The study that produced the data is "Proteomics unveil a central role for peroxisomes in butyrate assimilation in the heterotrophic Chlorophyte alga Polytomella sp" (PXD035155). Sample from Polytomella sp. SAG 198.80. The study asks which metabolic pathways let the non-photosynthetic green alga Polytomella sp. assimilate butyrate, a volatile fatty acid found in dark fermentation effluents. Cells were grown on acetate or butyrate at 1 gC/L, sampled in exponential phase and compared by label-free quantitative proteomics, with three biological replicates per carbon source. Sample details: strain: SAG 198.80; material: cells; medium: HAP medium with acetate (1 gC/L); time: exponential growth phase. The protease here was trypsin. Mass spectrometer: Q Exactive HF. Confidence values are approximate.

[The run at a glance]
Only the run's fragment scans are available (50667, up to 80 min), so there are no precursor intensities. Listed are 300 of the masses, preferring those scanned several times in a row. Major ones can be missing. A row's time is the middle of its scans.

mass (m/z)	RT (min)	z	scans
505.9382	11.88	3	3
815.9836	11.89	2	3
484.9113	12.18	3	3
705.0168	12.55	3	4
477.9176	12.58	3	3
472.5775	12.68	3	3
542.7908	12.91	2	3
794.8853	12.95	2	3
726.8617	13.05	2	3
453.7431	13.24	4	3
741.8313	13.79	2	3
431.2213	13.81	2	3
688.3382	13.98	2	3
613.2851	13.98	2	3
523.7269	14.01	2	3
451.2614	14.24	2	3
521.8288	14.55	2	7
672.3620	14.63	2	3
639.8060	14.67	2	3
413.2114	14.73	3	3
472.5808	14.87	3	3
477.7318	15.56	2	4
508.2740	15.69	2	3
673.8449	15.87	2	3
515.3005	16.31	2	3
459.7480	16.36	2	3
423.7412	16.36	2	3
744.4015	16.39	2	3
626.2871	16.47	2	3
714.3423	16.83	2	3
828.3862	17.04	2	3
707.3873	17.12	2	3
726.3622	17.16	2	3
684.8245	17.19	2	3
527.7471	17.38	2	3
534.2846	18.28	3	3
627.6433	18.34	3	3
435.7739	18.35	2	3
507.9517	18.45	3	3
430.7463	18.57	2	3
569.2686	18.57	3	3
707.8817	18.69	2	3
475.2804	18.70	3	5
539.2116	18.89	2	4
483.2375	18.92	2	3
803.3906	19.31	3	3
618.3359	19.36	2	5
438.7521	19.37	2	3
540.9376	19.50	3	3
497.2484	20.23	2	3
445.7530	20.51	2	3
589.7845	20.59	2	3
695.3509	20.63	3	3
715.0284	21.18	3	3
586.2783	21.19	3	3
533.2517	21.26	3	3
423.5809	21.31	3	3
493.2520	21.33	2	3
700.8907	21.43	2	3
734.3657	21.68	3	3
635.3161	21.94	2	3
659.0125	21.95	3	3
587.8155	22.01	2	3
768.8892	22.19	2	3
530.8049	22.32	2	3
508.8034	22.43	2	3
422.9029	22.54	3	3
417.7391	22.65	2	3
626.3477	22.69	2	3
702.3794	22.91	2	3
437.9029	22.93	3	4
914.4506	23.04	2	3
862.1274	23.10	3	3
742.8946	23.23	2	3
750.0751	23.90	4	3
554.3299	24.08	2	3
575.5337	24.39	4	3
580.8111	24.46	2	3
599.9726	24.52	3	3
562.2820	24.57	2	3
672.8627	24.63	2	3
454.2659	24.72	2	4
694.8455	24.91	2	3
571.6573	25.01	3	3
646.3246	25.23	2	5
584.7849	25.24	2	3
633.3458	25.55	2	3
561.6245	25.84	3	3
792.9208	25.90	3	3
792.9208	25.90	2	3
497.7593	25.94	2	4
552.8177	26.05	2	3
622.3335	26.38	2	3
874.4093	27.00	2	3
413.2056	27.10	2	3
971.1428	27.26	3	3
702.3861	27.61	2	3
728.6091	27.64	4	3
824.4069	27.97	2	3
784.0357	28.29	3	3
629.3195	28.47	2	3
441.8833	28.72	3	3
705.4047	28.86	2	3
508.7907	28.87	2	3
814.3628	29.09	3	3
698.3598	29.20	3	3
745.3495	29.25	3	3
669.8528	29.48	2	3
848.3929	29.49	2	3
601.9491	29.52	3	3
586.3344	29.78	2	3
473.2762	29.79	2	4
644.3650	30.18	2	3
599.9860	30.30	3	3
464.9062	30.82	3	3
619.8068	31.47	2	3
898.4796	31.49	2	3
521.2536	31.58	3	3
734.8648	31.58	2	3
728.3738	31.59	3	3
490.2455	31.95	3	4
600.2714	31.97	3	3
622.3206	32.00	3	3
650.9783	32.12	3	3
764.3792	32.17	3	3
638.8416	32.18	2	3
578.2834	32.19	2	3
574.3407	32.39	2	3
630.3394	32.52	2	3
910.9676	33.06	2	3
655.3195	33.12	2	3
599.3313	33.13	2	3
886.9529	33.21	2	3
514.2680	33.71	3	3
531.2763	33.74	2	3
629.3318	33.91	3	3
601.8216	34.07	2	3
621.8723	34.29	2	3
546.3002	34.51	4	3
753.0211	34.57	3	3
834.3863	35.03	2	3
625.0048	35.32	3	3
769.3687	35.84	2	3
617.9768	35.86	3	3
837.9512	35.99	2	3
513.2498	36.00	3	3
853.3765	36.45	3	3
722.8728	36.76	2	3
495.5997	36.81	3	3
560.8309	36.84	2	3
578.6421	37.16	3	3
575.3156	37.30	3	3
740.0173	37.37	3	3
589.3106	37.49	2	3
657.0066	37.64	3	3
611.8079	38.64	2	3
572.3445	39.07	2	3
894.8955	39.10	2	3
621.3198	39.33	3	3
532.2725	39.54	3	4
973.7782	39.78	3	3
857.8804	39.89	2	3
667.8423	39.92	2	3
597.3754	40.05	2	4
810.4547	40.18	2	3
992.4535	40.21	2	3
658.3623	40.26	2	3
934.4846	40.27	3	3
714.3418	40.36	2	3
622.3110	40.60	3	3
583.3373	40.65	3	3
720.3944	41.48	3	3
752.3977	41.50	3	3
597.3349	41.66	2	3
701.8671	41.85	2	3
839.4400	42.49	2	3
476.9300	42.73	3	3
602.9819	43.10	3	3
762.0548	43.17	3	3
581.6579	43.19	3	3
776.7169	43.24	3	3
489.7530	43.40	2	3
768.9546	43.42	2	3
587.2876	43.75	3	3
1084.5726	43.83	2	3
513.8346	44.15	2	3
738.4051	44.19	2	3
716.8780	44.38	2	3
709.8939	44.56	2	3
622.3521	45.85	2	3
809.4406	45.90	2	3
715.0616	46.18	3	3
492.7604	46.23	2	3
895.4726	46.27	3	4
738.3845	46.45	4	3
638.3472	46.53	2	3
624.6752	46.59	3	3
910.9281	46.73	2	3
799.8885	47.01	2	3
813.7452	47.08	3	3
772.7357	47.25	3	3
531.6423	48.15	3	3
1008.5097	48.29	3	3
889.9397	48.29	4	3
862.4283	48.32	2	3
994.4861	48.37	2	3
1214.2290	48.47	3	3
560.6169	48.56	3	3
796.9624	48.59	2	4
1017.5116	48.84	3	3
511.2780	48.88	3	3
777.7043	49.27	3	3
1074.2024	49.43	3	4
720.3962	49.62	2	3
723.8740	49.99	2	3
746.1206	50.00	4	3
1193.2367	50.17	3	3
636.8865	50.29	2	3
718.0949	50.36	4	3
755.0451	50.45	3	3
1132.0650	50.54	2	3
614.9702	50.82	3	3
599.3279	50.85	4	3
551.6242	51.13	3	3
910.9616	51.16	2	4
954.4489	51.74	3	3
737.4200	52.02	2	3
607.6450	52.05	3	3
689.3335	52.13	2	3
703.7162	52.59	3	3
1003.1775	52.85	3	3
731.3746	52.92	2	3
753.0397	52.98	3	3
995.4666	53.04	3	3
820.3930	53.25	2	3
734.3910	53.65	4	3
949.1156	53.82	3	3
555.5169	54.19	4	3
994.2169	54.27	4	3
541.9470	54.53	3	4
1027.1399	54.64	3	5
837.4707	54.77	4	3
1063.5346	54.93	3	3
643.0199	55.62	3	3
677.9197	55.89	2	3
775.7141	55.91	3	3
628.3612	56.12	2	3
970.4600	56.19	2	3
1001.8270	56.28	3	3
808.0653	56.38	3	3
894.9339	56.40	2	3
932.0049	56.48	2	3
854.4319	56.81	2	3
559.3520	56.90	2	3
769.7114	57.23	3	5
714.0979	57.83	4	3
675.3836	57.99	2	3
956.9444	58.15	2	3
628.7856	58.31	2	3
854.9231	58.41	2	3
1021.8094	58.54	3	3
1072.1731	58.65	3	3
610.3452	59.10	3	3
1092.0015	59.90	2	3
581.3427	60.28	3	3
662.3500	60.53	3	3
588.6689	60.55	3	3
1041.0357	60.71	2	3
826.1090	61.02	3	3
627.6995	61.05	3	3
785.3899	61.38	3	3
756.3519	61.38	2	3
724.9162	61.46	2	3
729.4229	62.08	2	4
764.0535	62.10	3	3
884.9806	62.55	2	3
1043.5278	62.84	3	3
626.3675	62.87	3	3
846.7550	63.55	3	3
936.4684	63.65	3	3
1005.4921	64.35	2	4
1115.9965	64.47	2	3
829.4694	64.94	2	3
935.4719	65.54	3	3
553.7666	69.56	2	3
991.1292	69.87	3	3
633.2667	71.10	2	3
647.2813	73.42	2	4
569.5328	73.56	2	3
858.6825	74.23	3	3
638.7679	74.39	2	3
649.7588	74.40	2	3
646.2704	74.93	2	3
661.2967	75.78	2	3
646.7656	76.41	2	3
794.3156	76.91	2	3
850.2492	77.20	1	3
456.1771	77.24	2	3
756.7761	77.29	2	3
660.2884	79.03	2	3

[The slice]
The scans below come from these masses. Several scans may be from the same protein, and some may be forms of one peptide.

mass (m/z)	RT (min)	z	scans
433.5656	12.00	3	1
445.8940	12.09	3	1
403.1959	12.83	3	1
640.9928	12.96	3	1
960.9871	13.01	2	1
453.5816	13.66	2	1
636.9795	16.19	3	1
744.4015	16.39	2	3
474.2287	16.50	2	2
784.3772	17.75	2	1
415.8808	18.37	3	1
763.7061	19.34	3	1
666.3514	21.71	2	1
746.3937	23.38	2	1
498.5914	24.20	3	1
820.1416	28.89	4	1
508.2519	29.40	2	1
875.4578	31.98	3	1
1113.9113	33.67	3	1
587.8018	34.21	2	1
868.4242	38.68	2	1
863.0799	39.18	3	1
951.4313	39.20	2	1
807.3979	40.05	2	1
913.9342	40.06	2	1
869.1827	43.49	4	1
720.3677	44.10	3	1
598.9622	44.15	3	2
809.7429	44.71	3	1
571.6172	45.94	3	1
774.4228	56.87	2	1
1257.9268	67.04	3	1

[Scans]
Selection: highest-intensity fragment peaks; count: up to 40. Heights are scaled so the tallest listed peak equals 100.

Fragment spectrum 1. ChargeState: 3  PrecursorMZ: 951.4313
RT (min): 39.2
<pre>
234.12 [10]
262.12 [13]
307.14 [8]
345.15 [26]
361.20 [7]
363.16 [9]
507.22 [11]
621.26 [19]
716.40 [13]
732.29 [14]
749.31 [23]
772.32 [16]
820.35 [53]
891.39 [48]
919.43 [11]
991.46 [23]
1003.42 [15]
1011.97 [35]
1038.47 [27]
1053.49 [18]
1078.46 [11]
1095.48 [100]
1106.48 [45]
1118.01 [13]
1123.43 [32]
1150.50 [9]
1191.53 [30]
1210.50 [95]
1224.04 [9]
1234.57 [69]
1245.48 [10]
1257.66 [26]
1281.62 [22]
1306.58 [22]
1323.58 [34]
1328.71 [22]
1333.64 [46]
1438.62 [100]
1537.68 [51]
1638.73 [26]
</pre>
First choice: AAVYFEM[+15.9949]GQFEEVVKDC[+57.0215]DTAVNVGR at M+2 (60%) or AAVYFEM[+15.9949]GQ[+0.9840]FEEVVKDC[+57.0215]DTAVNVGR at M+1 (30%)
Deamidation and a 13C precursor both add about 1 Da.
Fragment assignments, assuming the first:
| m/z | ion |
|---|---|
| 716.40 | y7 |
| 991.46 | y9 |
| 1106.48 | y10 |
| 1234.57 | y11 |
| 1333.64 | y12 |
| 919.43 | y16^2 |
| 1011.97 | y18^2 |

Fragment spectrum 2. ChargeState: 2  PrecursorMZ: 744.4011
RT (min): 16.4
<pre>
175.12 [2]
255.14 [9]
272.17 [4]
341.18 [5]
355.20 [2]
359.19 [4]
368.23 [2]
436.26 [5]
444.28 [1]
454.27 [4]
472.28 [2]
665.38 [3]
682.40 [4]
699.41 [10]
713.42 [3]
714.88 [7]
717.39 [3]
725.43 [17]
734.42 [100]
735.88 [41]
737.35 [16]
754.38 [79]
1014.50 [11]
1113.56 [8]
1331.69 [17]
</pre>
First choice: RPASNLDPYVVTR (90%)
Fragment assignments:
| m/z | ion |
|---|---|
| 175.12 | y1 |
| 734.42 | y6 |
| 1331.69 | y12 |
| 754.38 | b7 |
| 1014.50 | b9 |
| 1113.56 | b10 |
| 717.39 | y6-NH3 |
| 737.35 | b7-NH3 |
| 735.88 | precursor-NH3^2 |

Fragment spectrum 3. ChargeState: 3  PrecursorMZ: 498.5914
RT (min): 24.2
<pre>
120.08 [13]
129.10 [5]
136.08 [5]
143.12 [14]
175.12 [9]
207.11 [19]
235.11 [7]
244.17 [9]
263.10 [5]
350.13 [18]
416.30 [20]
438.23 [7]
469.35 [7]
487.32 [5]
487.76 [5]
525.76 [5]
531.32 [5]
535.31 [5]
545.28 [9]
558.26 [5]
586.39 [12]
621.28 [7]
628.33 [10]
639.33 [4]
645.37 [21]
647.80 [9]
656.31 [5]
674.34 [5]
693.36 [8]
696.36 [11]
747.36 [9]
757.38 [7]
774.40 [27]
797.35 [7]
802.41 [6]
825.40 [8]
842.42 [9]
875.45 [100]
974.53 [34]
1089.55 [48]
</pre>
First choice: GLSFDVTENDIRK (99%)
Fragment assignments:
| m/z | ion |
|---|---|
| 416.30 | y3 |
| 531.32 | y4 |
| 645.37 | y5 |
| 774.40 | y6 |
| 875.45 | y7 |
| 438.23 | y7^2 |
| 974.53 | y8 |
| 487.76 | y8^2 |
| 1089.55 | y9 |
| 545.28 | y9^2 |
| 129.10 | y1-H2O |
| 628.33 | y5-NH3 |
| 757.38 | y6-NH3 |
| 143.12 | a2 |
| 207.11 | internal SF-CO |
| 235.11 | internal SF |
| 263.10 | internal FD |
| 350.13 | internal SFD |
| 120.08 | immonium F |

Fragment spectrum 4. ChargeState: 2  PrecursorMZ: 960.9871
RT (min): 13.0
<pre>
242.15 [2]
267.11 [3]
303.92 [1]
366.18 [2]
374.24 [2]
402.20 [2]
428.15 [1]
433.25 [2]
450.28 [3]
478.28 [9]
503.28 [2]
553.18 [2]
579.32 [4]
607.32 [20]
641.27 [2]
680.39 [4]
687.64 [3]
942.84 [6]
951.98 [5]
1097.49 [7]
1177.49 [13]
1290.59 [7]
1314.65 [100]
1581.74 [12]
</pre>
First choice: AGLVHEPDNDELKEGVAK (90%)
Fragment assignments:
| m/z | ion |
|---|---|
| 374.24 | y4 |
| 503.28 | y5 |
| 1314.65 | y12 |
| 242.15 | b3 |
| 478.28 | b5 |
| 607.32 | b6 |
| 1290.59 | b12 |
| 450.28 | a5 |
| 951.98 | precursor-H2O^2 |
| 267.11 | internal HE |
| 366.18 | internal VHE |

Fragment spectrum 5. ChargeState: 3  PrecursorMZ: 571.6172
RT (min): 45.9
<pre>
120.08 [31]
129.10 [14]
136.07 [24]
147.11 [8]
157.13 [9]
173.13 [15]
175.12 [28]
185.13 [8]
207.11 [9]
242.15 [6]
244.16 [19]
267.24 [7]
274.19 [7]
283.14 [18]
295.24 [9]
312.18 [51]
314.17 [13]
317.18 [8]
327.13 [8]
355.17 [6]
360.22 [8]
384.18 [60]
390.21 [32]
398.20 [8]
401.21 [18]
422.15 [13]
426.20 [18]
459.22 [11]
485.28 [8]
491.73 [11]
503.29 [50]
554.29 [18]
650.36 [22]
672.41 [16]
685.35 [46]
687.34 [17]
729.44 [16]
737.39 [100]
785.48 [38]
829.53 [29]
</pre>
First choice: ALELYDGDVSFLTNR (99%)
Fragment assignments:
| m/z | ion |
|---|---|
| 175.12 | y1 |
| 390.21 | y3 |
| 503.29 | y4 |
| 650.36 | y5 |
| 737.39 | y6 |
| 185.13 | b2 |
| 314.17 | b3 |
| 485.28 | y4-H2O |
| 157.13 | a2 |
| 120.08 | immonium F |
| 136.07 | immonium Y |

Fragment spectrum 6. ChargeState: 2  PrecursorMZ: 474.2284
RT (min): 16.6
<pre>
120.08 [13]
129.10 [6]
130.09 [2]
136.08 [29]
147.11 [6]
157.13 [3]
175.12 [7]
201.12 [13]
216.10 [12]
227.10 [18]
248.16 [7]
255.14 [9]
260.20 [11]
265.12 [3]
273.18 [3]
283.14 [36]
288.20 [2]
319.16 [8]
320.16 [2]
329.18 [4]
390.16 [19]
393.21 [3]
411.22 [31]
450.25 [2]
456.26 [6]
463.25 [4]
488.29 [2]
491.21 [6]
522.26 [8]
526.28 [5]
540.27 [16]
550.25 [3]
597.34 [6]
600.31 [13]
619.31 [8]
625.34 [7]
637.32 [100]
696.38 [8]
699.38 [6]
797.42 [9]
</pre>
First choice: YFPEYTK (99%)
Fragment assignments:
| m/z | ion |
|---|---|
| 147.11 | y1 |
| 248.16 | y2 |
| 411.22 | y3 |
| 540.27 | y4 |
| 637.32 | y5 |
| 319.16 | y5^2 |
| 129.10 | y1-H2O |
| 130.09 | y1-NH3 |
| 393.21 | y3-H2O |
| 522.26 | y4-H2O |
| 619.31 | y5-H2O |
| 283.14 | a2 |
| 227.10 | internal PE |
| 265.12 | internal YT |
| 390.16 | internal PEY |
| 491.21 | internal PEYT |
| 120.08 | immonium F |
| 136.08 | immonium Y |

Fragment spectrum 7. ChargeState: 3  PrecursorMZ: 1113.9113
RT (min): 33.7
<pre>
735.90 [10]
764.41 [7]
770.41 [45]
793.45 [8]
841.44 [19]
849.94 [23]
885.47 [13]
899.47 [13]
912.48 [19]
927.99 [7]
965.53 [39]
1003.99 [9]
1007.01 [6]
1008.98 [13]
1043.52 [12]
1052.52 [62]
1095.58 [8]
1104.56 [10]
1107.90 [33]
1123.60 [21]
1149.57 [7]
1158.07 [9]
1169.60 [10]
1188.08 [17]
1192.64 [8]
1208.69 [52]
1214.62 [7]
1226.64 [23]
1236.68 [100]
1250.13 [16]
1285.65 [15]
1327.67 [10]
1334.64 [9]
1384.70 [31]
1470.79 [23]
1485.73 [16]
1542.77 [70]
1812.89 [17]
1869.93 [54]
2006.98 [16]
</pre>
First choice: DVVRPLIGDGTLPHGGGGVGTGTGGSLAAPAAGEIGR (90%)
Fragment assignments:
| m/z | ion |
|---|---|
| 770.41 | y8 |
| 841.44 | y9 |
| 912.48 | y10 |
| 1169.60 | y13 |
| 1226.64 | y14 |
| 1327.67 | y15 |
| 1384.70 | y16 |
| 1485.73 | y17 |
| 1542.77 | y18 |
| 1812.89 | y22 |
| 1869.93 | y23 |
| 2006.98 | y24 |
| 1003.99 | y24^2 |
| 1052.52 | y25^2 |
| 1188.08 | y28^2 |
| 965.53 | b9 |
| 1123.60 | b11 |
| 1236.68 | b12 |
| 1470.79 | b14 |
| 735.90 | b14^2 |
| 764.41 | b15^2 |
| 849.94 | b18^2 |
| 899.47 | b19^2 |
| 927.99 | b20^2 |
| 1007.01 | b22^2 |
| 1158.07 | b26^2 |
| 1214.62 | b27^2 |
| 1250.13 | b28^2 |
| 1285.65 | b29^2 |
| 1095.58 | y12-NH3 |
| 1043.52 | y25-H2O^2 |
| 1149.57 | b26-NH3^2 |
| 1208.69 | a12 |
| 1107.90 | precursor-H2O^3 |

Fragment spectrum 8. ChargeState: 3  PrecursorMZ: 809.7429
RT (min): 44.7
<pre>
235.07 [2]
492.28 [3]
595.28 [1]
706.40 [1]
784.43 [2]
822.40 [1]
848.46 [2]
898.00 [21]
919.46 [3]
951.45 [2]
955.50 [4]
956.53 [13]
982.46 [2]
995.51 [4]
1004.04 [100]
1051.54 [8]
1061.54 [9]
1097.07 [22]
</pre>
First choice: SM[+15.9949]ADPDVQNILRDPVMQNVLR (90%)
Fragment assignments:
| m/z | ion |
|---|---|
| 956.53 | y8 |
| 784.43 | y13^2 |
| 848.46 | y14^2 |
| 898.00 | y15^2 |
| 955.50 | y16^2 |
| 1004.04 | y17^2 |
| 1061.54 | y18^2 |
| 1097.07 | y19^2 |
| 235.07 | b2 |
| 995.51 | y17-NH3^2 |

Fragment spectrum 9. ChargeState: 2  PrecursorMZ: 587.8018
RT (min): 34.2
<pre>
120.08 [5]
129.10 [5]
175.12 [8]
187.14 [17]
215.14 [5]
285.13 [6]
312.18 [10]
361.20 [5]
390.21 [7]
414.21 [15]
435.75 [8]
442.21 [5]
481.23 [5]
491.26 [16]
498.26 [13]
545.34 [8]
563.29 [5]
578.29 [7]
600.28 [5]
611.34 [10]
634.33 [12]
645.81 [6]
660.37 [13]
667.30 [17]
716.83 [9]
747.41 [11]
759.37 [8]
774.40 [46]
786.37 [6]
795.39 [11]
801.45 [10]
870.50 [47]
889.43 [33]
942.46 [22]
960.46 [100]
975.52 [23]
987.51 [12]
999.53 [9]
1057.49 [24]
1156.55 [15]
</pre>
First choice: TLADYIHWR (99%)
Fragment assignments:
| m/z | ion |
|---|---|
| 175.12 | y1 |
| 361.20 | y2 |
| 498.26 | y3 |
| 611.34 | y4 |
| 774.40 | y5 |
| 889.43 | y6 |
| 960.46 | y7 |
| 215.14 | b2 |
| 481.23 | y3-NH3 |
| 942.46 | y7-H2O |
| 187.14 | a2 |
| 414.21 | internal YIH |
Likely interfering peptide: WGDSGVVDFKEEFSR, 3+, precursor 586.61. Ions: y5 667.30, y6 795.39, y8 1057.49, y9 1156.55

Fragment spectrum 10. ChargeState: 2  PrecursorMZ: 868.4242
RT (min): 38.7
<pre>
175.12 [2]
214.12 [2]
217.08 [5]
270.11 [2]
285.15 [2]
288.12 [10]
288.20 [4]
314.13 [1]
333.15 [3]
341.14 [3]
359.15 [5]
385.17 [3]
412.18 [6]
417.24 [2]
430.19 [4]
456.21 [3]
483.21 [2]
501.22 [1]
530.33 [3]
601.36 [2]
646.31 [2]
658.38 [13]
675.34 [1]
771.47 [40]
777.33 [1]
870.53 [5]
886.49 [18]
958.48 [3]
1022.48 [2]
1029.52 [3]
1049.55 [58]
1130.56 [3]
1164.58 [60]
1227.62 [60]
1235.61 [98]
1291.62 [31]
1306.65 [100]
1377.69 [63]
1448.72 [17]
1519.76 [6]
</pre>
First choice: SEAAAAADYDLGALEIR (99%)
Fragment assignments:
| m/z | ion |
|---|---|
| 175.12 | y1 |
| 288.20 | y2 |
| 417.24 | y3 |
| 530.33 | y4 |
| 601.36 | y5 |
| 658.38 | y6 |
| 771.47 | y7 |
| 886.49 | y8 |
| 1049.55 | y9 |
| 1164.58 | y10 |
| 1235.61 | y11 |
| 1306.65 | y12 |
| 1377.69 | y13 |
| 1448.72 | y14 |
| 1519.76 | y15 |
| 217.08 | b2 |
| 288.12 | b3 |
| 359.15 | b4 |
| 430.19 | b5 |
| 501.22 | b6 |
| 270.11 | b3-H2O |
| 341.14 | b4-H2O |
| 412.18 | b5-H2O |
| 483.21 | b6-H2O |
| 214.12 | internal AAA |
| 285.15 | internal AAAA |

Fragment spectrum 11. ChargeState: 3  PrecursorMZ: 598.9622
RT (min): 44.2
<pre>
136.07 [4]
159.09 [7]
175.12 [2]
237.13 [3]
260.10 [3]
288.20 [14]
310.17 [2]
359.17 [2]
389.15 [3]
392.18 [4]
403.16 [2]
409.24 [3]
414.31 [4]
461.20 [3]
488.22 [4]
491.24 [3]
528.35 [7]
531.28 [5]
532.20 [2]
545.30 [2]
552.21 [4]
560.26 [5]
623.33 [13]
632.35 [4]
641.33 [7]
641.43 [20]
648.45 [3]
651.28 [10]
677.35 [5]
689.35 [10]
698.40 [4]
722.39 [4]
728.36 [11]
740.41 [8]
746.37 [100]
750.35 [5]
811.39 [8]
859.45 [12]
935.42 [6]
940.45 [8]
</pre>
First choice: VC[+57.0215]VEYVWIGGTGADLR (99%)
Fragment assignments:
| m/z | ion |
|---|---|
| 175.12 | y1 |
| 288.20 | y2 |
| 531.28 | y5 |
| 689.35 | y7 |
| 746.37 | y8 |
| 859.45 | y9 |
| 260.10 | b2 |
| 359.17 | b3 |
| 488.22 | b4 |
| 651.28 | b5 |
| 750.35 | b6 |
| 728.36 | y8-H2O |
| 389.15 | internal C[+57.0215]VE |
| 392.18 | internal VEY |
| 491.24 | internal VEYV |
| 552.21 | internal C[+57.0215]VEY |
| 136.07 | immonium Y |
| 159.09 | immonium W |

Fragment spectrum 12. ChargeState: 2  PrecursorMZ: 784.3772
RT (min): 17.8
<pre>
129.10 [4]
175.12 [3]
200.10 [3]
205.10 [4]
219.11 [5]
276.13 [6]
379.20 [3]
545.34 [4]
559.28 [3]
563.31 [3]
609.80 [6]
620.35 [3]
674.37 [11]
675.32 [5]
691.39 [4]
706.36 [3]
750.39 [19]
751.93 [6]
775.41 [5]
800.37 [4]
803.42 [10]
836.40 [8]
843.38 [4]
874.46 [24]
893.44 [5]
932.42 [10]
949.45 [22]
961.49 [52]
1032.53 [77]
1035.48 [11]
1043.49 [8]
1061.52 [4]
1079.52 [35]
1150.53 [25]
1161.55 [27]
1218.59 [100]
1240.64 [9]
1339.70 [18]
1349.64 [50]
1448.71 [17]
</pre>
First choice: FAMGEASAEELKER (99%)
Fragment assignments:
| m/z | ion |
|---|---|
| 175.12 | y1 |
| 545.34 | y4 |
| 674.37 | y5 |
| 803.42 | y6 |
| 874.46 | y7 |
| 961.49 | y8 |
| 1032.53 | y9 |
| 1218.59 | y11 |
| 609.80 | y11^2 |
| 1349.64 | y12 |
| 675.32 | y12^2 |
| 219.11 | b2 |

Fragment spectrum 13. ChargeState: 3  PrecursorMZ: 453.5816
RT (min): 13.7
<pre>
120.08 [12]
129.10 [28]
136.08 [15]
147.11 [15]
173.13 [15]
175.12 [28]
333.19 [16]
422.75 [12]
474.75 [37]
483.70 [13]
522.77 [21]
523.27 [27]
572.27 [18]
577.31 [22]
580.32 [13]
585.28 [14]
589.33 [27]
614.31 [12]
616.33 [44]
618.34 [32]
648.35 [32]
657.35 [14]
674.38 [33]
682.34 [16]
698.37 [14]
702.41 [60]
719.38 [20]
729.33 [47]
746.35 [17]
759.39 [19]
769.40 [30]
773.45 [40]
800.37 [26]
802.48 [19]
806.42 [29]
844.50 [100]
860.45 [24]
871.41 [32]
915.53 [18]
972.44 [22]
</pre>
First choice: NADTLAALNKAEK (90%)
Fragment assignments:
| m/z | ion |
|---|---|
| 147.11 | y1 |
| 589.33 | y5 |
| 702.41 | y6 |
| 773.45 | y7 |
| 844.50 | y8 |
| 422.75 | y8^2 |
| 129.10 | y1-H2O |

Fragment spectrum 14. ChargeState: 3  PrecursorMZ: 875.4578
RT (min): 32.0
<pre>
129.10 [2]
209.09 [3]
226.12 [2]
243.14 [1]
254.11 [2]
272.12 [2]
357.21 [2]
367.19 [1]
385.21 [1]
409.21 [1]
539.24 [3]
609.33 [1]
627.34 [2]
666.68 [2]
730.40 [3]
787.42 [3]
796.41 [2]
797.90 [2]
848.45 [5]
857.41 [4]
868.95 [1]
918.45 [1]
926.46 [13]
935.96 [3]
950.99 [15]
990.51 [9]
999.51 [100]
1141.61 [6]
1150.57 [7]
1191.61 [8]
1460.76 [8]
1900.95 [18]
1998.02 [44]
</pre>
First choice: NKPSSIPPVDEYRPPVPLVNYDK (90%)
Fragment assignments:
| m/z | ion |
|---|---|
| 539.24 | y4 |
| 848.45 | y7 |
| 1141.61 | y10 |
| 1460.76 | y12 |
| 1900.95 | y16 |
| 950.99 | y16^2 |
| 1998.02 | y17 |
| 999.51 | y17^2 |
| 1191.61 | y21^2 |
| 243.14 | b2 |
| 627.34 | b6 |
| 129.10 | y1-H2O |
| 367.19 | y6-H2O^2 |
| 990.51 | y17-H2O^2 |
| 226.12 | b2-NH3 |
| 609.33 | b6-H2O |
| 254.11 | internal PSS-H2O |
| 272.12 | internal PSS |
| 385.21 | internal PSSI |
| 409.21 | internal PPVD |

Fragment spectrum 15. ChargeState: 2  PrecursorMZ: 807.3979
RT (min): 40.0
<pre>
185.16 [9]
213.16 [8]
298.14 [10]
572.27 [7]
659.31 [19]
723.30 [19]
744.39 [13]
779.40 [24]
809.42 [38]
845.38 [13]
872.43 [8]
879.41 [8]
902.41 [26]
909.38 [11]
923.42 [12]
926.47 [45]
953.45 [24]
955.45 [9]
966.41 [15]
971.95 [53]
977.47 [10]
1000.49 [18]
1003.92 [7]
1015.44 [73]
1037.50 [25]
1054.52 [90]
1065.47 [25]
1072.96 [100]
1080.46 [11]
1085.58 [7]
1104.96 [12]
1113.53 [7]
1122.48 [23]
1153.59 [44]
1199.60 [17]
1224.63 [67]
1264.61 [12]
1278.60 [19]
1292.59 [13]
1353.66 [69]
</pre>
First choice: YPEAVQFYQEALR (99%)
Fragment assignments:
| m/z | ion |
|---|---|
| 779.40 | y6 |
| 926.47 | y7 |
| 1054.52 | y8 |
| 1153.59 | y9 |
| 1224.63 | y10 |
| 1037.50 | y8-NH3 |
| 298.14 | internal PEA |

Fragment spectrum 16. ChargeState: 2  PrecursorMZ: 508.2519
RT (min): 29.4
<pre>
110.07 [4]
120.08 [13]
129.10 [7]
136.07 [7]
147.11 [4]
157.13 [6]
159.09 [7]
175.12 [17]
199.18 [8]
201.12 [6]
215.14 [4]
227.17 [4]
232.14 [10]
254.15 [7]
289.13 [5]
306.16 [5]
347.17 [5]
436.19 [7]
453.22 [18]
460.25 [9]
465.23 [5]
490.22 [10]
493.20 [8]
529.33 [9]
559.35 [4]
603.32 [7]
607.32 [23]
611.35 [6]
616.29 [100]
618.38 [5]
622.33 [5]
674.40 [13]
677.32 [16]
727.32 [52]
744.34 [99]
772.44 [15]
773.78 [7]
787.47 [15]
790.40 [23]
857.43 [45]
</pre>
First choice: GTLQYFMR (99%)
Fragment assignments:
| m/z | ion |
|---|---|
| 175.12 | y1 |
| 306.16 | y2 |
| 453.22 | y3 |
| 616.29 | y4 |
| 744.34 | y5 |
| 857.43 | y6 |
| 289.13 | y2-NH3 |
| 727.32 | y5-NH3 |
| 254.15 | b3-H2O |
| 215.14 | internal TL |
| 120.08 | immonium F |
| 136.07 | immonium Y |

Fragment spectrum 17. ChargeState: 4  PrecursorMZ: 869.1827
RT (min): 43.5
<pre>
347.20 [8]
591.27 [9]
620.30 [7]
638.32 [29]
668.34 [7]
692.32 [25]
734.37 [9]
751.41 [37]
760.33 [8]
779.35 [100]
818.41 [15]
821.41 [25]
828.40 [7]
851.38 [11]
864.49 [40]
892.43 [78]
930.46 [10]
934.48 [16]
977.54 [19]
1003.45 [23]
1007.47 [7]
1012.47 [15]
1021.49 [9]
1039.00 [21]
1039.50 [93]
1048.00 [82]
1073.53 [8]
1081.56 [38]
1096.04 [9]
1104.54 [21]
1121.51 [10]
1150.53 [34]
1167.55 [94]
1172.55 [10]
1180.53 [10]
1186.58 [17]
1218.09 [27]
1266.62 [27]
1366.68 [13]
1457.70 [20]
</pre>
First choice: LSHSNVIILDNESGRPSGM[+15.9949]ALVQFLSTEDATR (90%)
Fragment assignments:
| m/z | ion |
|---|---|
| 347.20 | y3 |
| 591.27 | y5 |
| 692.32 | y6 |
| 779.35 | y7 |
| 892.43 | y8 |
| 1039.50 | y9 |
| 1167.55 | y10 |
| 1266.62 | y11 |
| 638.32 | b6 |
| 751.41 | b7 |
| 864.49 | b8 |
| 668.34 | b12^2 |
| 818.41 | b15^2 |
| 1048.00 | b20^2 |
| 1104.54 | b21^2 |
| 1218.09 | b23^2 |
| 1021.49 | y9-H2O |
| 1150.53 | y10-NH3 |
| 620.30 | b6-H2O |
| 734.37 | b7-NH3 |
| 930.46 | b18-NH3^2 |
| 1039.00 | b20-H2O^2 |
| 1096.04 | b21-NH3^2 |

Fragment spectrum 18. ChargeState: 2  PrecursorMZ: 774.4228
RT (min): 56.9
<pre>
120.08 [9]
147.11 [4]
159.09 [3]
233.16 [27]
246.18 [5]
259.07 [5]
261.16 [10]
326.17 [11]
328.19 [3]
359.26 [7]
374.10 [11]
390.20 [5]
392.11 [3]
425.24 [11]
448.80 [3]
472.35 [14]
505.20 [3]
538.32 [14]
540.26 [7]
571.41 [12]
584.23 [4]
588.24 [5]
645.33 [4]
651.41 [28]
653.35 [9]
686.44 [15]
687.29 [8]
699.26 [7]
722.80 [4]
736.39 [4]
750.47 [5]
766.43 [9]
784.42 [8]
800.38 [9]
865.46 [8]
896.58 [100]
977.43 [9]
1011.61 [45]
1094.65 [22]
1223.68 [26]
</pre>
First choice: FLEM[+15.9949]DPLDVLLVK (99%)
Fragment assignments:
| m/z | ion |
|---|---|
| 147.11 | y1 |
| 246.18 | y2 |
| 359.26 | y3 |
| 472.35 | y4 |
| 571.41 | y5 |
| 686.44 | y6 |
| 896.58 | y8 |
| 448.80 | y8^2 |
| 1011.61 | y9 |
| 261.16 | b2 |
| 390.20 | b3 |
| 977.43 | b8 |
| 1094.65 | y10-CH4SO |
| 1223.68 | y11-CH4SO |
| 233.16 | a2 |
| 326.17 | internal DPL |
| 328.19 | internal LDV |
| 374.10 | internal EM[+15.9949]D-H2O |
| 392.11 | internal EM[+15.9949]D |
| 425.24 | internal PLDV |
| 538.32 | internal PLDVL |
| 651.41 | internal PLDVLL |
| 120.08 | immonium F |

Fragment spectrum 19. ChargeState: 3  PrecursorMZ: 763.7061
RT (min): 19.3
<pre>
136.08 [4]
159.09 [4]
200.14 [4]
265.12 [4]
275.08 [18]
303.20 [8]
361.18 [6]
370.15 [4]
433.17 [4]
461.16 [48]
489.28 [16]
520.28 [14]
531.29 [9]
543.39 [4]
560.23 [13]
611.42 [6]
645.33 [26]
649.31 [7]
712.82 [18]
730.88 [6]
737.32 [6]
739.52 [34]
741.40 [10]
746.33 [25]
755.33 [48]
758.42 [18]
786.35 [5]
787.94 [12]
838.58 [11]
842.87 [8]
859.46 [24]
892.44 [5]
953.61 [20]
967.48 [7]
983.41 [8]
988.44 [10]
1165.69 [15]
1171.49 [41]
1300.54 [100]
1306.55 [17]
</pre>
First choice: VTLYQLSPC[+57.0215]TETHRPDESR (60%)
Fragment assignments:
| m/z | ion |
|---|---|
| 786.35 | y13^2 |
| 842.87 | y14^2 |
| 988.44 | y16^2 |
| 892.44 | b15^2 |
| 136.08 | immonium Y |

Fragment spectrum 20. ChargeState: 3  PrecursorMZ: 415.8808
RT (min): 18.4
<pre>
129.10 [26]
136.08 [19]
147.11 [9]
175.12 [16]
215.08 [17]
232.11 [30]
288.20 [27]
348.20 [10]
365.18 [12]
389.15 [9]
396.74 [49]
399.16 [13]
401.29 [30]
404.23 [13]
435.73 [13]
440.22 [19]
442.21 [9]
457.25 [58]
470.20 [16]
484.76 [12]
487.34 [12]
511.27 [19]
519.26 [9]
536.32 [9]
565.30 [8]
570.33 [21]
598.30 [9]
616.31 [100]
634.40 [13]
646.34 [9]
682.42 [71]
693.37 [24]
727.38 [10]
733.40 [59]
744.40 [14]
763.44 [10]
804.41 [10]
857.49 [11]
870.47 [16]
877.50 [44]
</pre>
First choice: C[+57.0215]VELKPDWAK (99%)
Fragment assignments:
| m/z | ion |
|---|---|
| 147.11 | y1 |
| 404.23 | y3 |
| 519.26 | y4 |
| 616.31 | y5 |
| 744.40 | y6 |
| 857.49 | y7 |
| 389.15 | b3 |
| 727.38 | b6 |
| 129.10 | y1-H2O |
| 598.30 | y5-H2O |
| 484.76 | y8-H2O^2 |
| 232.11 | a2 |
| 470.20 | internal PDWA |

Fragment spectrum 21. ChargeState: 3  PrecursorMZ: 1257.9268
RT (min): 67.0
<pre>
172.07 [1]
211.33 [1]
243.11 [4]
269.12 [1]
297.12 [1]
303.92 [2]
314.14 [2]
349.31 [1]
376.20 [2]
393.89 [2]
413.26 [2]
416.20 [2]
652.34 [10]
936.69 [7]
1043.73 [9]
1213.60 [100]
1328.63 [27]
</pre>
First choice: GNAAFSAGNFEEAIEFFTQAIDIDPNNHVLYSNR (60%)
Fragment assignments:
| m/z | ion |
|---|---|
| 376.20 | y3 |
| 652.34 | y5 |
| 1213.60 | y10 |
| 1328.63 | y11 |
| 172.07 | b2 |
| 243.11 | b3 |
| 314.14 | b4 |
| 297.12 | b4-NH3 |

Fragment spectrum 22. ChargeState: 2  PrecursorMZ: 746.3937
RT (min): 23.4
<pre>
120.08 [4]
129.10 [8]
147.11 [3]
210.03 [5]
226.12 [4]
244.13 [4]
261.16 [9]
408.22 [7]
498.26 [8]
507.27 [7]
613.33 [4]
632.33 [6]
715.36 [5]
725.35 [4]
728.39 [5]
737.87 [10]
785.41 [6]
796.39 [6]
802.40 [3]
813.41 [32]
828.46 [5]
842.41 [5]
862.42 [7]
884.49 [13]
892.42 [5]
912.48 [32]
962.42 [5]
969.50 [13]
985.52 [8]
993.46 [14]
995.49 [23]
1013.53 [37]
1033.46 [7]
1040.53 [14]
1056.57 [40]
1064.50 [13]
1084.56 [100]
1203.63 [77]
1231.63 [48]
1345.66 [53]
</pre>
First choice: LDRVEEAVTAFNK (99%)
Fragment assignments:
| m/z | ion |
|---|---|
| 147.11 | y1 |
| 261.16 | y2 |
| 408.22 | y3 |
| 613.33 | b5 |
| 813.41 | b7 |
| 912.48 | b8 |
| 1013.53 | b9 |
| 507.27 | b9^2 |
| 1084.56 | b10 |
| 1231.63 | b11 |
| 129.10 | y1-H2O |
| 244.13 | y2-NH3 |
| 725.35 | b6-NH3 |
| 796.39 | b7-NH3 |
| 498.26 | b9-H2O^2 |
| 785.41 | a7 |
| 1056.57 | a10 |
| 1203.63 | a11 |
| 737.87 | precursor-NH3^2 |
| 120.08 | immonium F |

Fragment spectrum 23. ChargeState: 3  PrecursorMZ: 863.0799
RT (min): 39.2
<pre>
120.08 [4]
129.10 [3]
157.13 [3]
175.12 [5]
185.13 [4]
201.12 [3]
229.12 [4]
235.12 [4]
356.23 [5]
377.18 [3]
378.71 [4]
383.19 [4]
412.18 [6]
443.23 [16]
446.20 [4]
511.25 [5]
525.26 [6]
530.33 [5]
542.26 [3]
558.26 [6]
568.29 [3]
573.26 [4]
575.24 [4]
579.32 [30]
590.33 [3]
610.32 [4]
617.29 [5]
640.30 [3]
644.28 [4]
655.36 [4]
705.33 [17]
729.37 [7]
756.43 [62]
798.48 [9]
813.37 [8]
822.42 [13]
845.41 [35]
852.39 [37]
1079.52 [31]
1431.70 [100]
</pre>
First choice: IATDWTSPHFPNSFTEPEGVQVK (60%)
Fragment assignments:
| m/z | ion |
|---|---|
| 530.33 | y5 |
| 756.43 | y7 |
| 378.71 | y7^2 |
| 443.23 | y8^2 |
| 1431.70 | y13 |
| 185.13 | b2 |
| 129.10 | y1-H2O |
| 356.23 | y3-H2O |
| 383.19 | b4-H2O |
| 157.13 | a2 |
| 235.12 | internal PH |
| 446.20 | internal FPNS |
| 511.25 | internal PEGVQ |
| 120.08 | immonium F |

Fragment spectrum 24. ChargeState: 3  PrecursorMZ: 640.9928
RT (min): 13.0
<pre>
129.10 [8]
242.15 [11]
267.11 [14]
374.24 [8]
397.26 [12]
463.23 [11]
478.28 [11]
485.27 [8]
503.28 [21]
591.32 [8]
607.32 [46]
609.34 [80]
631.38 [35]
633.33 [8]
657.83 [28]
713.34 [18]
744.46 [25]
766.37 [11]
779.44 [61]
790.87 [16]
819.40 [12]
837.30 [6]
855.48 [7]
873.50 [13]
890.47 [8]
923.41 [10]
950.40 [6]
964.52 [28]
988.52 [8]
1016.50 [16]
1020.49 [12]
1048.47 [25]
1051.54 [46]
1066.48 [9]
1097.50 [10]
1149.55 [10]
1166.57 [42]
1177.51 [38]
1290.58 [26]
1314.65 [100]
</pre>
The same neutral mass as scan 4, in a different charge state and at about the same time. Shared peaks include scan 4's b3, b5, b6, b12, y4, y5 and y12.
First choice: AGLVHEPDNDELKEGVAK (99%)
Fragment assignments:
| m/z | ion |
|---|---|
| 374.24 | y4 |
| 503.28 | y5 |
| 631.38 | y6 |
| 744.46 | y7 |
| 873.50 | y8 |
| 988.52 | y9 |
| 1314.65 | y12 |
| 657.83 | y12^2 |
| 790.87 | y14^2 |
| 242.15 | b3 |
| 478.28 | b5 |
| 607.32 | b6 |
| 819.40 | b8 |
| 1048.47 | b10 |
| 1177.51 | b11 |
| 1290.58 | b12 |
| 129.10 | y1-H2O |
| 485.27 | y5-H2O |
| 855.48 | y8-H2O |
| 713.34 | y13-H2O^2 |
| 267.11 | internal HE |
| 463.23 | internal VHEP |

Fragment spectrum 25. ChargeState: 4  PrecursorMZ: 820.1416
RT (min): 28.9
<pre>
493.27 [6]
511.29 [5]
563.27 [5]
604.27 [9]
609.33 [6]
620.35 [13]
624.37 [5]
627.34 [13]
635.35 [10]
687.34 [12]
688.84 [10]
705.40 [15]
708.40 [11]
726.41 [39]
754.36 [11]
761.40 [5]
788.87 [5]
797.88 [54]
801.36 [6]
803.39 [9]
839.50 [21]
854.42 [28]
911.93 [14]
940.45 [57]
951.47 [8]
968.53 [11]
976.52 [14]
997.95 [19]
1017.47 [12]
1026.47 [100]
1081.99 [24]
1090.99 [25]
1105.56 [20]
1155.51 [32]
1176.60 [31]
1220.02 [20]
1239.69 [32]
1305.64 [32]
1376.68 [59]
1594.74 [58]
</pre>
First choice: SKPAAATVIEEEGDGDISMAEAESKEEVKEK (99%)
Fragment assignments:
| m/z | ion |
|---|---|
| 761.40 | y6 |
| 976.52 | y8 |
| 1105.56 | y9 |
| 1176.60 | y10 |
| 1305.64 | y11 |
| 1376.68 | y12 |
| 688.84 | y12^2 |
| 754.36 | y13^2 |
| 1594.74 | y14 |
| 797.88 | y14^2 |
| 854.42 | y15^2 |
| 911.93 | y16^2 |
| 940.45 | y17^2 |
| 997.95 | y18^2 |
| 1026.47 | y19^2 |
| 1090.99 | y20^2 |
| 1155.51 | y21^2 |
| 1220.02 | y22^2 |
| 627.34 | b7 |
| 726.41 | b8 |
| 839.50 | b9 |
| 968.53 | b10 |
| 788.87 | y14-H2O^2 |
| 1017.47 | y19-H2O^2 |
| 1081.99 | y20-H2O^2 |
| 609.33 | b7-H2O |
| 708.40 | b8-H2O |
| 511.29 | internal PAAATV |

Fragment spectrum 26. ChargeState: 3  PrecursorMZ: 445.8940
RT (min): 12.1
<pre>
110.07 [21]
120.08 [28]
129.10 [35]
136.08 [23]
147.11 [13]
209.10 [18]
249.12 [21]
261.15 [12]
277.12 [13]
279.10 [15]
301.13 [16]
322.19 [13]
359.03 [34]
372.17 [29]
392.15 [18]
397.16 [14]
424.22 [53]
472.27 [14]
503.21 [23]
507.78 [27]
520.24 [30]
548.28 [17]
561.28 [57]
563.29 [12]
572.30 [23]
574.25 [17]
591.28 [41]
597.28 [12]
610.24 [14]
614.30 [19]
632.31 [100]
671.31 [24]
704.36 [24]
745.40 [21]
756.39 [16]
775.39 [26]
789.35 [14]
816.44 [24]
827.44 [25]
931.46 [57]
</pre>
First choice: KFEDAIAHYNK (99%)
Fragment assignments:
| m/z | ion |
|---|---|
| 147.11 | y1 |
| 261.15 | y2 |
| 424.22 | y3 |
| 561.28 | y4 |
| 632.31 | y5 |
| 745.40 | y6 |
| 816.44 | y7 |
| 931.46 | y8 |
| 520.24 | b4 |
| 591.28 | b5 |
| 704.36 | b6 |
| 775.39 | b7 |
| 129.10 | y1-H2O |
| 503.21 | b4-NH3 |
| 574.25 | b5-NH3 |
| 209.10 | internal AH |
| 249.12 | internal FE-CO |
| 277.12 | internal FE |
| 301.13 | internal HY |
| 322.19 | internal IAH |
| 372.17 | internal AHY |
| 392.15 | internal FED |
| 110.07 | immonium H |
| 120.08 | immonium F |
| 136.08 | immonium Y |

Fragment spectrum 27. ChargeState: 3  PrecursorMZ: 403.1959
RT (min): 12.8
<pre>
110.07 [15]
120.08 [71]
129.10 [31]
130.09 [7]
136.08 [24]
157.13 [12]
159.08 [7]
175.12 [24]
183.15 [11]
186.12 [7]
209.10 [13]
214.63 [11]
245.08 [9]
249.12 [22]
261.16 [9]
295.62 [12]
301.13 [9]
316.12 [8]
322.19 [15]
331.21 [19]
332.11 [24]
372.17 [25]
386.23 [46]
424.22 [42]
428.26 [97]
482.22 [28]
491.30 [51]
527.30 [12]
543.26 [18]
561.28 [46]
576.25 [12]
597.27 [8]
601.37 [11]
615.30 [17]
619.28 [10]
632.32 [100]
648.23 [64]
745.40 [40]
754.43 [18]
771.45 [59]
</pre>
Relative to scan 26, this peptide measures about 128.09 Da lighter. Recurring here: scan 26's y2, y3, y4, y5 and y6.
First choice: FEDAIAHYNK (99%)
Fragment assignments:
| m/z | ion |
|---|---|
| 261.16 | y2 |
| 424.22 | y3 |
| 561.28 | y4 |
| 632.32 | y5 |
| 745.40 | y6 |
| 129.10 | y1-H2O |
| 130.09 | y1-NH3 |
| 249.12 | a2 |
| 316.12 | internal EDA |
| 322.19 | internal IAH |
| 372.17 | internal AHY |
| 110.07 | immonium H |
| 120.08 | immonium F |
| 136.08 | immonium Y |

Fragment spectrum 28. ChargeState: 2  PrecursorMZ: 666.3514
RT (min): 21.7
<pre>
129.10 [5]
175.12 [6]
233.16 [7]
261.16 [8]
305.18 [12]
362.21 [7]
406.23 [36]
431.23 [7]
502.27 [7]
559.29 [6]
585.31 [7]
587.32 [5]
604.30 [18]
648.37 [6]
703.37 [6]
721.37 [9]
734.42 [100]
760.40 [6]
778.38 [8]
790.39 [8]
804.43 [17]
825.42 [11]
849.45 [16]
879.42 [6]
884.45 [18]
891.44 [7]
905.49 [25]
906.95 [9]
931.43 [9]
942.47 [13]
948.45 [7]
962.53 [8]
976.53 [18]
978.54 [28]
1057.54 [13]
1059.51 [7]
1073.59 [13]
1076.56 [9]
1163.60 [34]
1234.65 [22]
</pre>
First choice: PASNLDPYVVTR (99%)
Fragment assignments:
| m/z | ion |
|---|---|
| 175.12 | y1 |
| 734.42 | y6 |
| 849.45 | y7 |
| 962.53 | y8 |
| 1076.56 | y9 |
| 1163.60 | y10 |
| 1234.65 | y11 |
| 362.21 | internal YVV |

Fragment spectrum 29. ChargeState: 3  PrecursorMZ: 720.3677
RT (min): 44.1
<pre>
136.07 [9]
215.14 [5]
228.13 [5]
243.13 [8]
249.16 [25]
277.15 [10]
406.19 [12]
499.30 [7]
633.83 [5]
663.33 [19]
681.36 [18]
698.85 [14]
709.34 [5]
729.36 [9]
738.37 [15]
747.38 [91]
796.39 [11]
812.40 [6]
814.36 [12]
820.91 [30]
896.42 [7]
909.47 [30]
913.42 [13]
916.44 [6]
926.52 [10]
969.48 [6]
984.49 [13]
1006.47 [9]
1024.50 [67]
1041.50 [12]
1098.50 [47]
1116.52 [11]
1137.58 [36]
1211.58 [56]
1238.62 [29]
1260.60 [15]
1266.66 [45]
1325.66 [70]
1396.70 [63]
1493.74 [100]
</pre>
First choice: YIELFPASTIDIDRYQSK (99%)
Fragment assignments:
| m/z | ion |
|---|---|
| 681.36 | y5 |
| 796.39 | y6 |
| 909.47 | y7 |
| 1024.50 | y8 |
| 1137.58 | y9 |
| 1238.62 | y10 |
| 1325.66 | y11 |
| 663.33 | y11^2 |
| 1396.70 | y12 |
| 698.85 | y12^2 |
| 1493.74 | y13 |
| 747.38 | y13^2 |
| 820.91 | y14^2 |
| 277.15 | b2 |
| 406.19 | b3 |
| 738.37 | y13-H2O^2 |
| 812.40 | y14-NH3^2 |
| 249.16 | a2 |
| 215.14 | internal TI |
| 243.13 | internal IE |
| 136.07 | immonium Y |

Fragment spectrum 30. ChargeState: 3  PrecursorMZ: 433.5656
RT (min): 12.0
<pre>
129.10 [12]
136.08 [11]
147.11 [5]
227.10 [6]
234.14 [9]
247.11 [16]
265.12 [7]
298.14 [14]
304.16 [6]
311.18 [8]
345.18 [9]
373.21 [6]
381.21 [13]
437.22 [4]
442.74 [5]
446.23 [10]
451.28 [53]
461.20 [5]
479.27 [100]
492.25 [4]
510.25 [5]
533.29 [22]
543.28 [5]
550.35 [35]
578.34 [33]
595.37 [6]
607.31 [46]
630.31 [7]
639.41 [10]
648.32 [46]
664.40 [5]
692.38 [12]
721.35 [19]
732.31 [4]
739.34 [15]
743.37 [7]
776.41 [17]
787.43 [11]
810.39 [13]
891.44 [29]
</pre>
First choice: RGPPAVNPEAYK (99%)
Fragment assignments:
| m/z | ion |
|---|---|
| 147.11 | y1 |
| 381.21 | y3 |
| 510.25 | y4 |
| 607.31 | y5 |
| 304.16 | y5^2 |
| 721.35 | y6 |
| 543.28 | y10^2 |
| 311.18 | b3 |
| 479.27 | b5 |
| 578.34 | b6 |
| 692.38 | b7 |
| 129.10 | y1-H2O |
| 492.25 | y4-H2O |
| 451.28 | a5 |
| 550.35 | a6 |
| 227.10 | internal PE |
| 298.14 | internal PEA |
| 461.20 | internal PEAY |
| 136.08 | immonium Y |

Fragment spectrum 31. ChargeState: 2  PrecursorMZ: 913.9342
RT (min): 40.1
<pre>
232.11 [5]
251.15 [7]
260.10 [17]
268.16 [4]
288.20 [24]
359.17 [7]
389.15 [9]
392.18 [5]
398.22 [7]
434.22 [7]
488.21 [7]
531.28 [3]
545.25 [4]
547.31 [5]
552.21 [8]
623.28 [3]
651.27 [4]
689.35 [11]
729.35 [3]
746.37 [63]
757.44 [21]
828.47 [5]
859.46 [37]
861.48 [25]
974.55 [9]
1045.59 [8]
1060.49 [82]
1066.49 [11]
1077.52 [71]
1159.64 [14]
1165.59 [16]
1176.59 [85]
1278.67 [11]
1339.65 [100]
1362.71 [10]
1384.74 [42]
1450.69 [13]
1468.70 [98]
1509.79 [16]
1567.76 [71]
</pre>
Compared with scan 11, the neutral mass is about 31.99 Da heavier. Recurring here: scan 11's b3, b4, b5, y2, y5, y7, y8 and y9.
First choice: VC[+57.0215]VEYVW[+31.9898]IGGTGADLR (90%)
Fragment assignments:
| m/z | ion |
|---|---|
| 288.20 | y2 |
| 531.28 | y5 |
| 689.35 | y7 |
| 746.37 | y8 |
| 859.46 | y9 |
| 1077.52 | y10 |
| 1176.59 | y11 |
| 1339.65 | y12 |
| 1468.70 | y13 |
| 1567.76 | y14 |
| 260.10 | b2 |
| 359.17 | b3 |
| 488.21 | b4 |
| 651.27 | b5 |
| 729.35 | y8-NH3 |
| 1060.49 | y10-NH3 |
| 1450.69 | y13-H2O |
| 232.11 | a2 |
| 623.28 | a5 |
| 389.15 | internal C[+57.0215]VE |
| 392.18 | internal VEY |
| 552.21 | internal C[+57.0215]VEY |

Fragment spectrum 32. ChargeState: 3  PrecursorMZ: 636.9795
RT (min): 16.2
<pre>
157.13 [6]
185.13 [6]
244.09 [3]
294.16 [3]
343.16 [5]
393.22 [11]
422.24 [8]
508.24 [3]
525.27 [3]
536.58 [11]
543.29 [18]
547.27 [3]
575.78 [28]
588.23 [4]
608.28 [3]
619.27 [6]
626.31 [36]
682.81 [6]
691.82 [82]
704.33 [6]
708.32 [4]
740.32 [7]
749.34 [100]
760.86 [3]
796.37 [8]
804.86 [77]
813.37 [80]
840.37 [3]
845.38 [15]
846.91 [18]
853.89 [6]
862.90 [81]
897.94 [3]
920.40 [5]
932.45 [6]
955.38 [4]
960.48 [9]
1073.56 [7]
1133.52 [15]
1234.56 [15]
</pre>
First choice: AIVQDMTGGSSYRPPSSR (90%)
Fragment assignments:
| m/z | ion |
|---|---|
| 543.29 | y5 |
| 547.27 | y10^2 |
| 575.78 | y11^2 |
| 626.31 | y12^2 |
| 691.82 | y13^2 |
| 749.34 | y14^2 |
| 813.37 | y15^2 |
| 862.90 | y16^2 |
| 185.13 | b2 |
| 932.45 | y8-NH3 |
| 1133.52 | y11-NH3 |
| 853.89 | y16-H2O^2 |
| 157.13 | a2 |
| 244.09 | internal QD |
| 343.16 | internal VQD |

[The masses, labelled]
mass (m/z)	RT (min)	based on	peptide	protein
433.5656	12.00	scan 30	RGPPAVNPEAYK	STI1 domain-containing protein (A0A7S0VN33)
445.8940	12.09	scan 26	KFEDAIAHYNK	STI1 domain-containing protein (A0A7S0VN33)
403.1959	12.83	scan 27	FEDAIAHYNK	STI1 domain-containing protein (A0A7S0VN33)
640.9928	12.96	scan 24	AGLVHEPDNDELKEGVAK	STI1 domain-containing protein (A0A7S0VN33)
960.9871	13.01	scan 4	AGLVHEPDNDELKEGVAK	STI1 domain-containing protein (A0A7S0VN33)
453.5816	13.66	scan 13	NADTLAALNKAEK	STI1 domain-containing protein (A0A7S0VN33)
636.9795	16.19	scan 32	AIVQDMTGGSSYRPPSSR	RRM domain-containing protein (A0A7S0V9I8)
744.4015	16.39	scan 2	RPASNLDPYVVTR	Glutamine synthetase (A0A7S0YJ23)
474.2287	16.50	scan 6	YFPEYTK	Uncharacterized protein (A0A7S0VJV3)
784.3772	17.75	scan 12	FAMGEASAEELKER	STI1 domain-containing protein (A0A7S0VN33)
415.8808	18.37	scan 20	C[+57.0215]VELKPDWAK	STI1 domain-containing protein (A0A7S0VN33)
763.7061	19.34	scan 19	VTLYQLSPC[+57.0215]TETHRPDESR (uncertain)	Glycosyltransferase family 92 protein (A0A7S0YDD0), if the peptide is right
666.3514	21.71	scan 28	PASNLDPYVVTR	Glutamine synthetase (A0A7S0YJ23)
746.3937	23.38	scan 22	LDRVEEAVTAFNK	STI1 domain-containing protein (A0A7S0VN33)
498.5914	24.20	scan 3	GLSFDVTENDIRK	RRM domain-containing protein (A0A7S0V9I8)
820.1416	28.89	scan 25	SKPAAATVIEEEGDGDISMAEAESKEEVKEK	STI1 domain-containing protein (A0A7S0VN33)
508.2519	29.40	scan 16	GTLQYFMR	STI1 domain-containing protein (A0A7S0VN33)
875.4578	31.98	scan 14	NKPSSIPPVDEYRPPVPLVNYDK	Uncharacterized protein (A0A7S0VJV3)
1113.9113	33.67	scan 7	DVVRPLIGDGTLPHGGGGVGTGTGGSLAAPAAGEIGR	Uncharacterized protein (A0A7S0YKC6)
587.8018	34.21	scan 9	TLADYIHWR	Uncharacterized protein (A0A7S0VJV3)
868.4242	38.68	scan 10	SEAAAAADYDLGALEIR	Uncharacterized protein (A0A7S0YKC6)
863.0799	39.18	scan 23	IATDWTSPHFPNSFTEPEGVQVK (uncertain)	Glycosyltransferase family 92 protein (A0A7S0YDD0), if the peptide is right
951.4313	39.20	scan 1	AAVYFEM[+15.9949]GQFEEVVKDC[+57.0215]DTAVNVGR at M+2 (uncertain)	STI1 domain-containing protein (A0A7S0VN33)
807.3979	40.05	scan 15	YPEAVQFYQEALR	STI1 domain-containing protein (A0A7S0VN33)
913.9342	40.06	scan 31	VC[+57.0215]VEYVW[+31.9898]IGGTGADLR	Glutamine synthetase (A0A7S0YJ23)
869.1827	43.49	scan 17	LSHSNVIILDNESGRPSGM[+15.9949]ALVQFLSTEDATR	RRM domain-containing protein (A0A7S0V9I8)
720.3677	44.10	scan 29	YIELFPASTIDIDRYQSK	RRM domain-containing protein (A0A7S0V9I8)
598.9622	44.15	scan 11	VC[+57.0215]VEYVWIGGTGADLR	Glutamine synthetase (A0A7S0YJ23)
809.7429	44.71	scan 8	SM[+15.9949]ADPDVQNILRDPVMQNVLR	STI1 domain-containing protein (A0A7S0VN33)
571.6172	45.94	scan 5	ALELYDGDVSFLTNR	STI1 domain-containing protein (A0A7S0VN33)
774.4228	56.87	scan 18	FLEM[+15.9949]DPLDVLLVK	RRM domain-containing protein (A0A7S0V9I8)
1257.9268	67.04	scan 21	GNAAFSAGNFEEAIEFFTQAIDIDPNNHVLYSNR (uncertain)	STI1 domain-containing protein (A0A7S0VN33), if the peptide is right

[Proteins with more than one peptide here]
- Scans 1, 4, 5, 8, 12, 13, 15, 16, 20, 22, 24, 25, 26, 27 and 30: 14 peptides of STI1 domain-containing protein (PPAR00522_LOCUS22116, A0A7S0VN33, Polytomella parva). These scans cover residues 62-71, 212-242, 282-332, 355-367, 374-386, 418-442, 482-489, 500-517, 525-538 and 542-562 of its 596 residues. Scan 21 may belong here too.
- Scans 2, 11, 28 and 31: 3 peptides of Glutamine synthetase (PPAR00522_LOCUS9439, A0A7S0YJ23, Polytomella parva). These scans cover residues 39-54 and 362-374 of its 383 residues.
- Scans 3, 17, 18, 29 and 32: 5 peptides of RRM domain-containing protein (PPAR00522_LOCUS14983, A0A7S0V9I8, Polytomella parva). These scans cover residues 34-59, 107-124, 202-233 and 246-263 of its 274 residues.
- Scans 6, 9 and 14: 3 peptides of Uncharacterized protein (PPAR00522_LOCUS21113, A0A7S0VJV3, Polytomella parva). These scans cover residues 4-35 and 110-116 of its 118 residues.
- Scans 7 and 10: 2 peptides of Uncharacterized protein (PPAR00522_LOCUS11333, A0A7S0YKC6, Polytomella parva). These scans cover residues 54-70 and 98-134 of its 258 residues.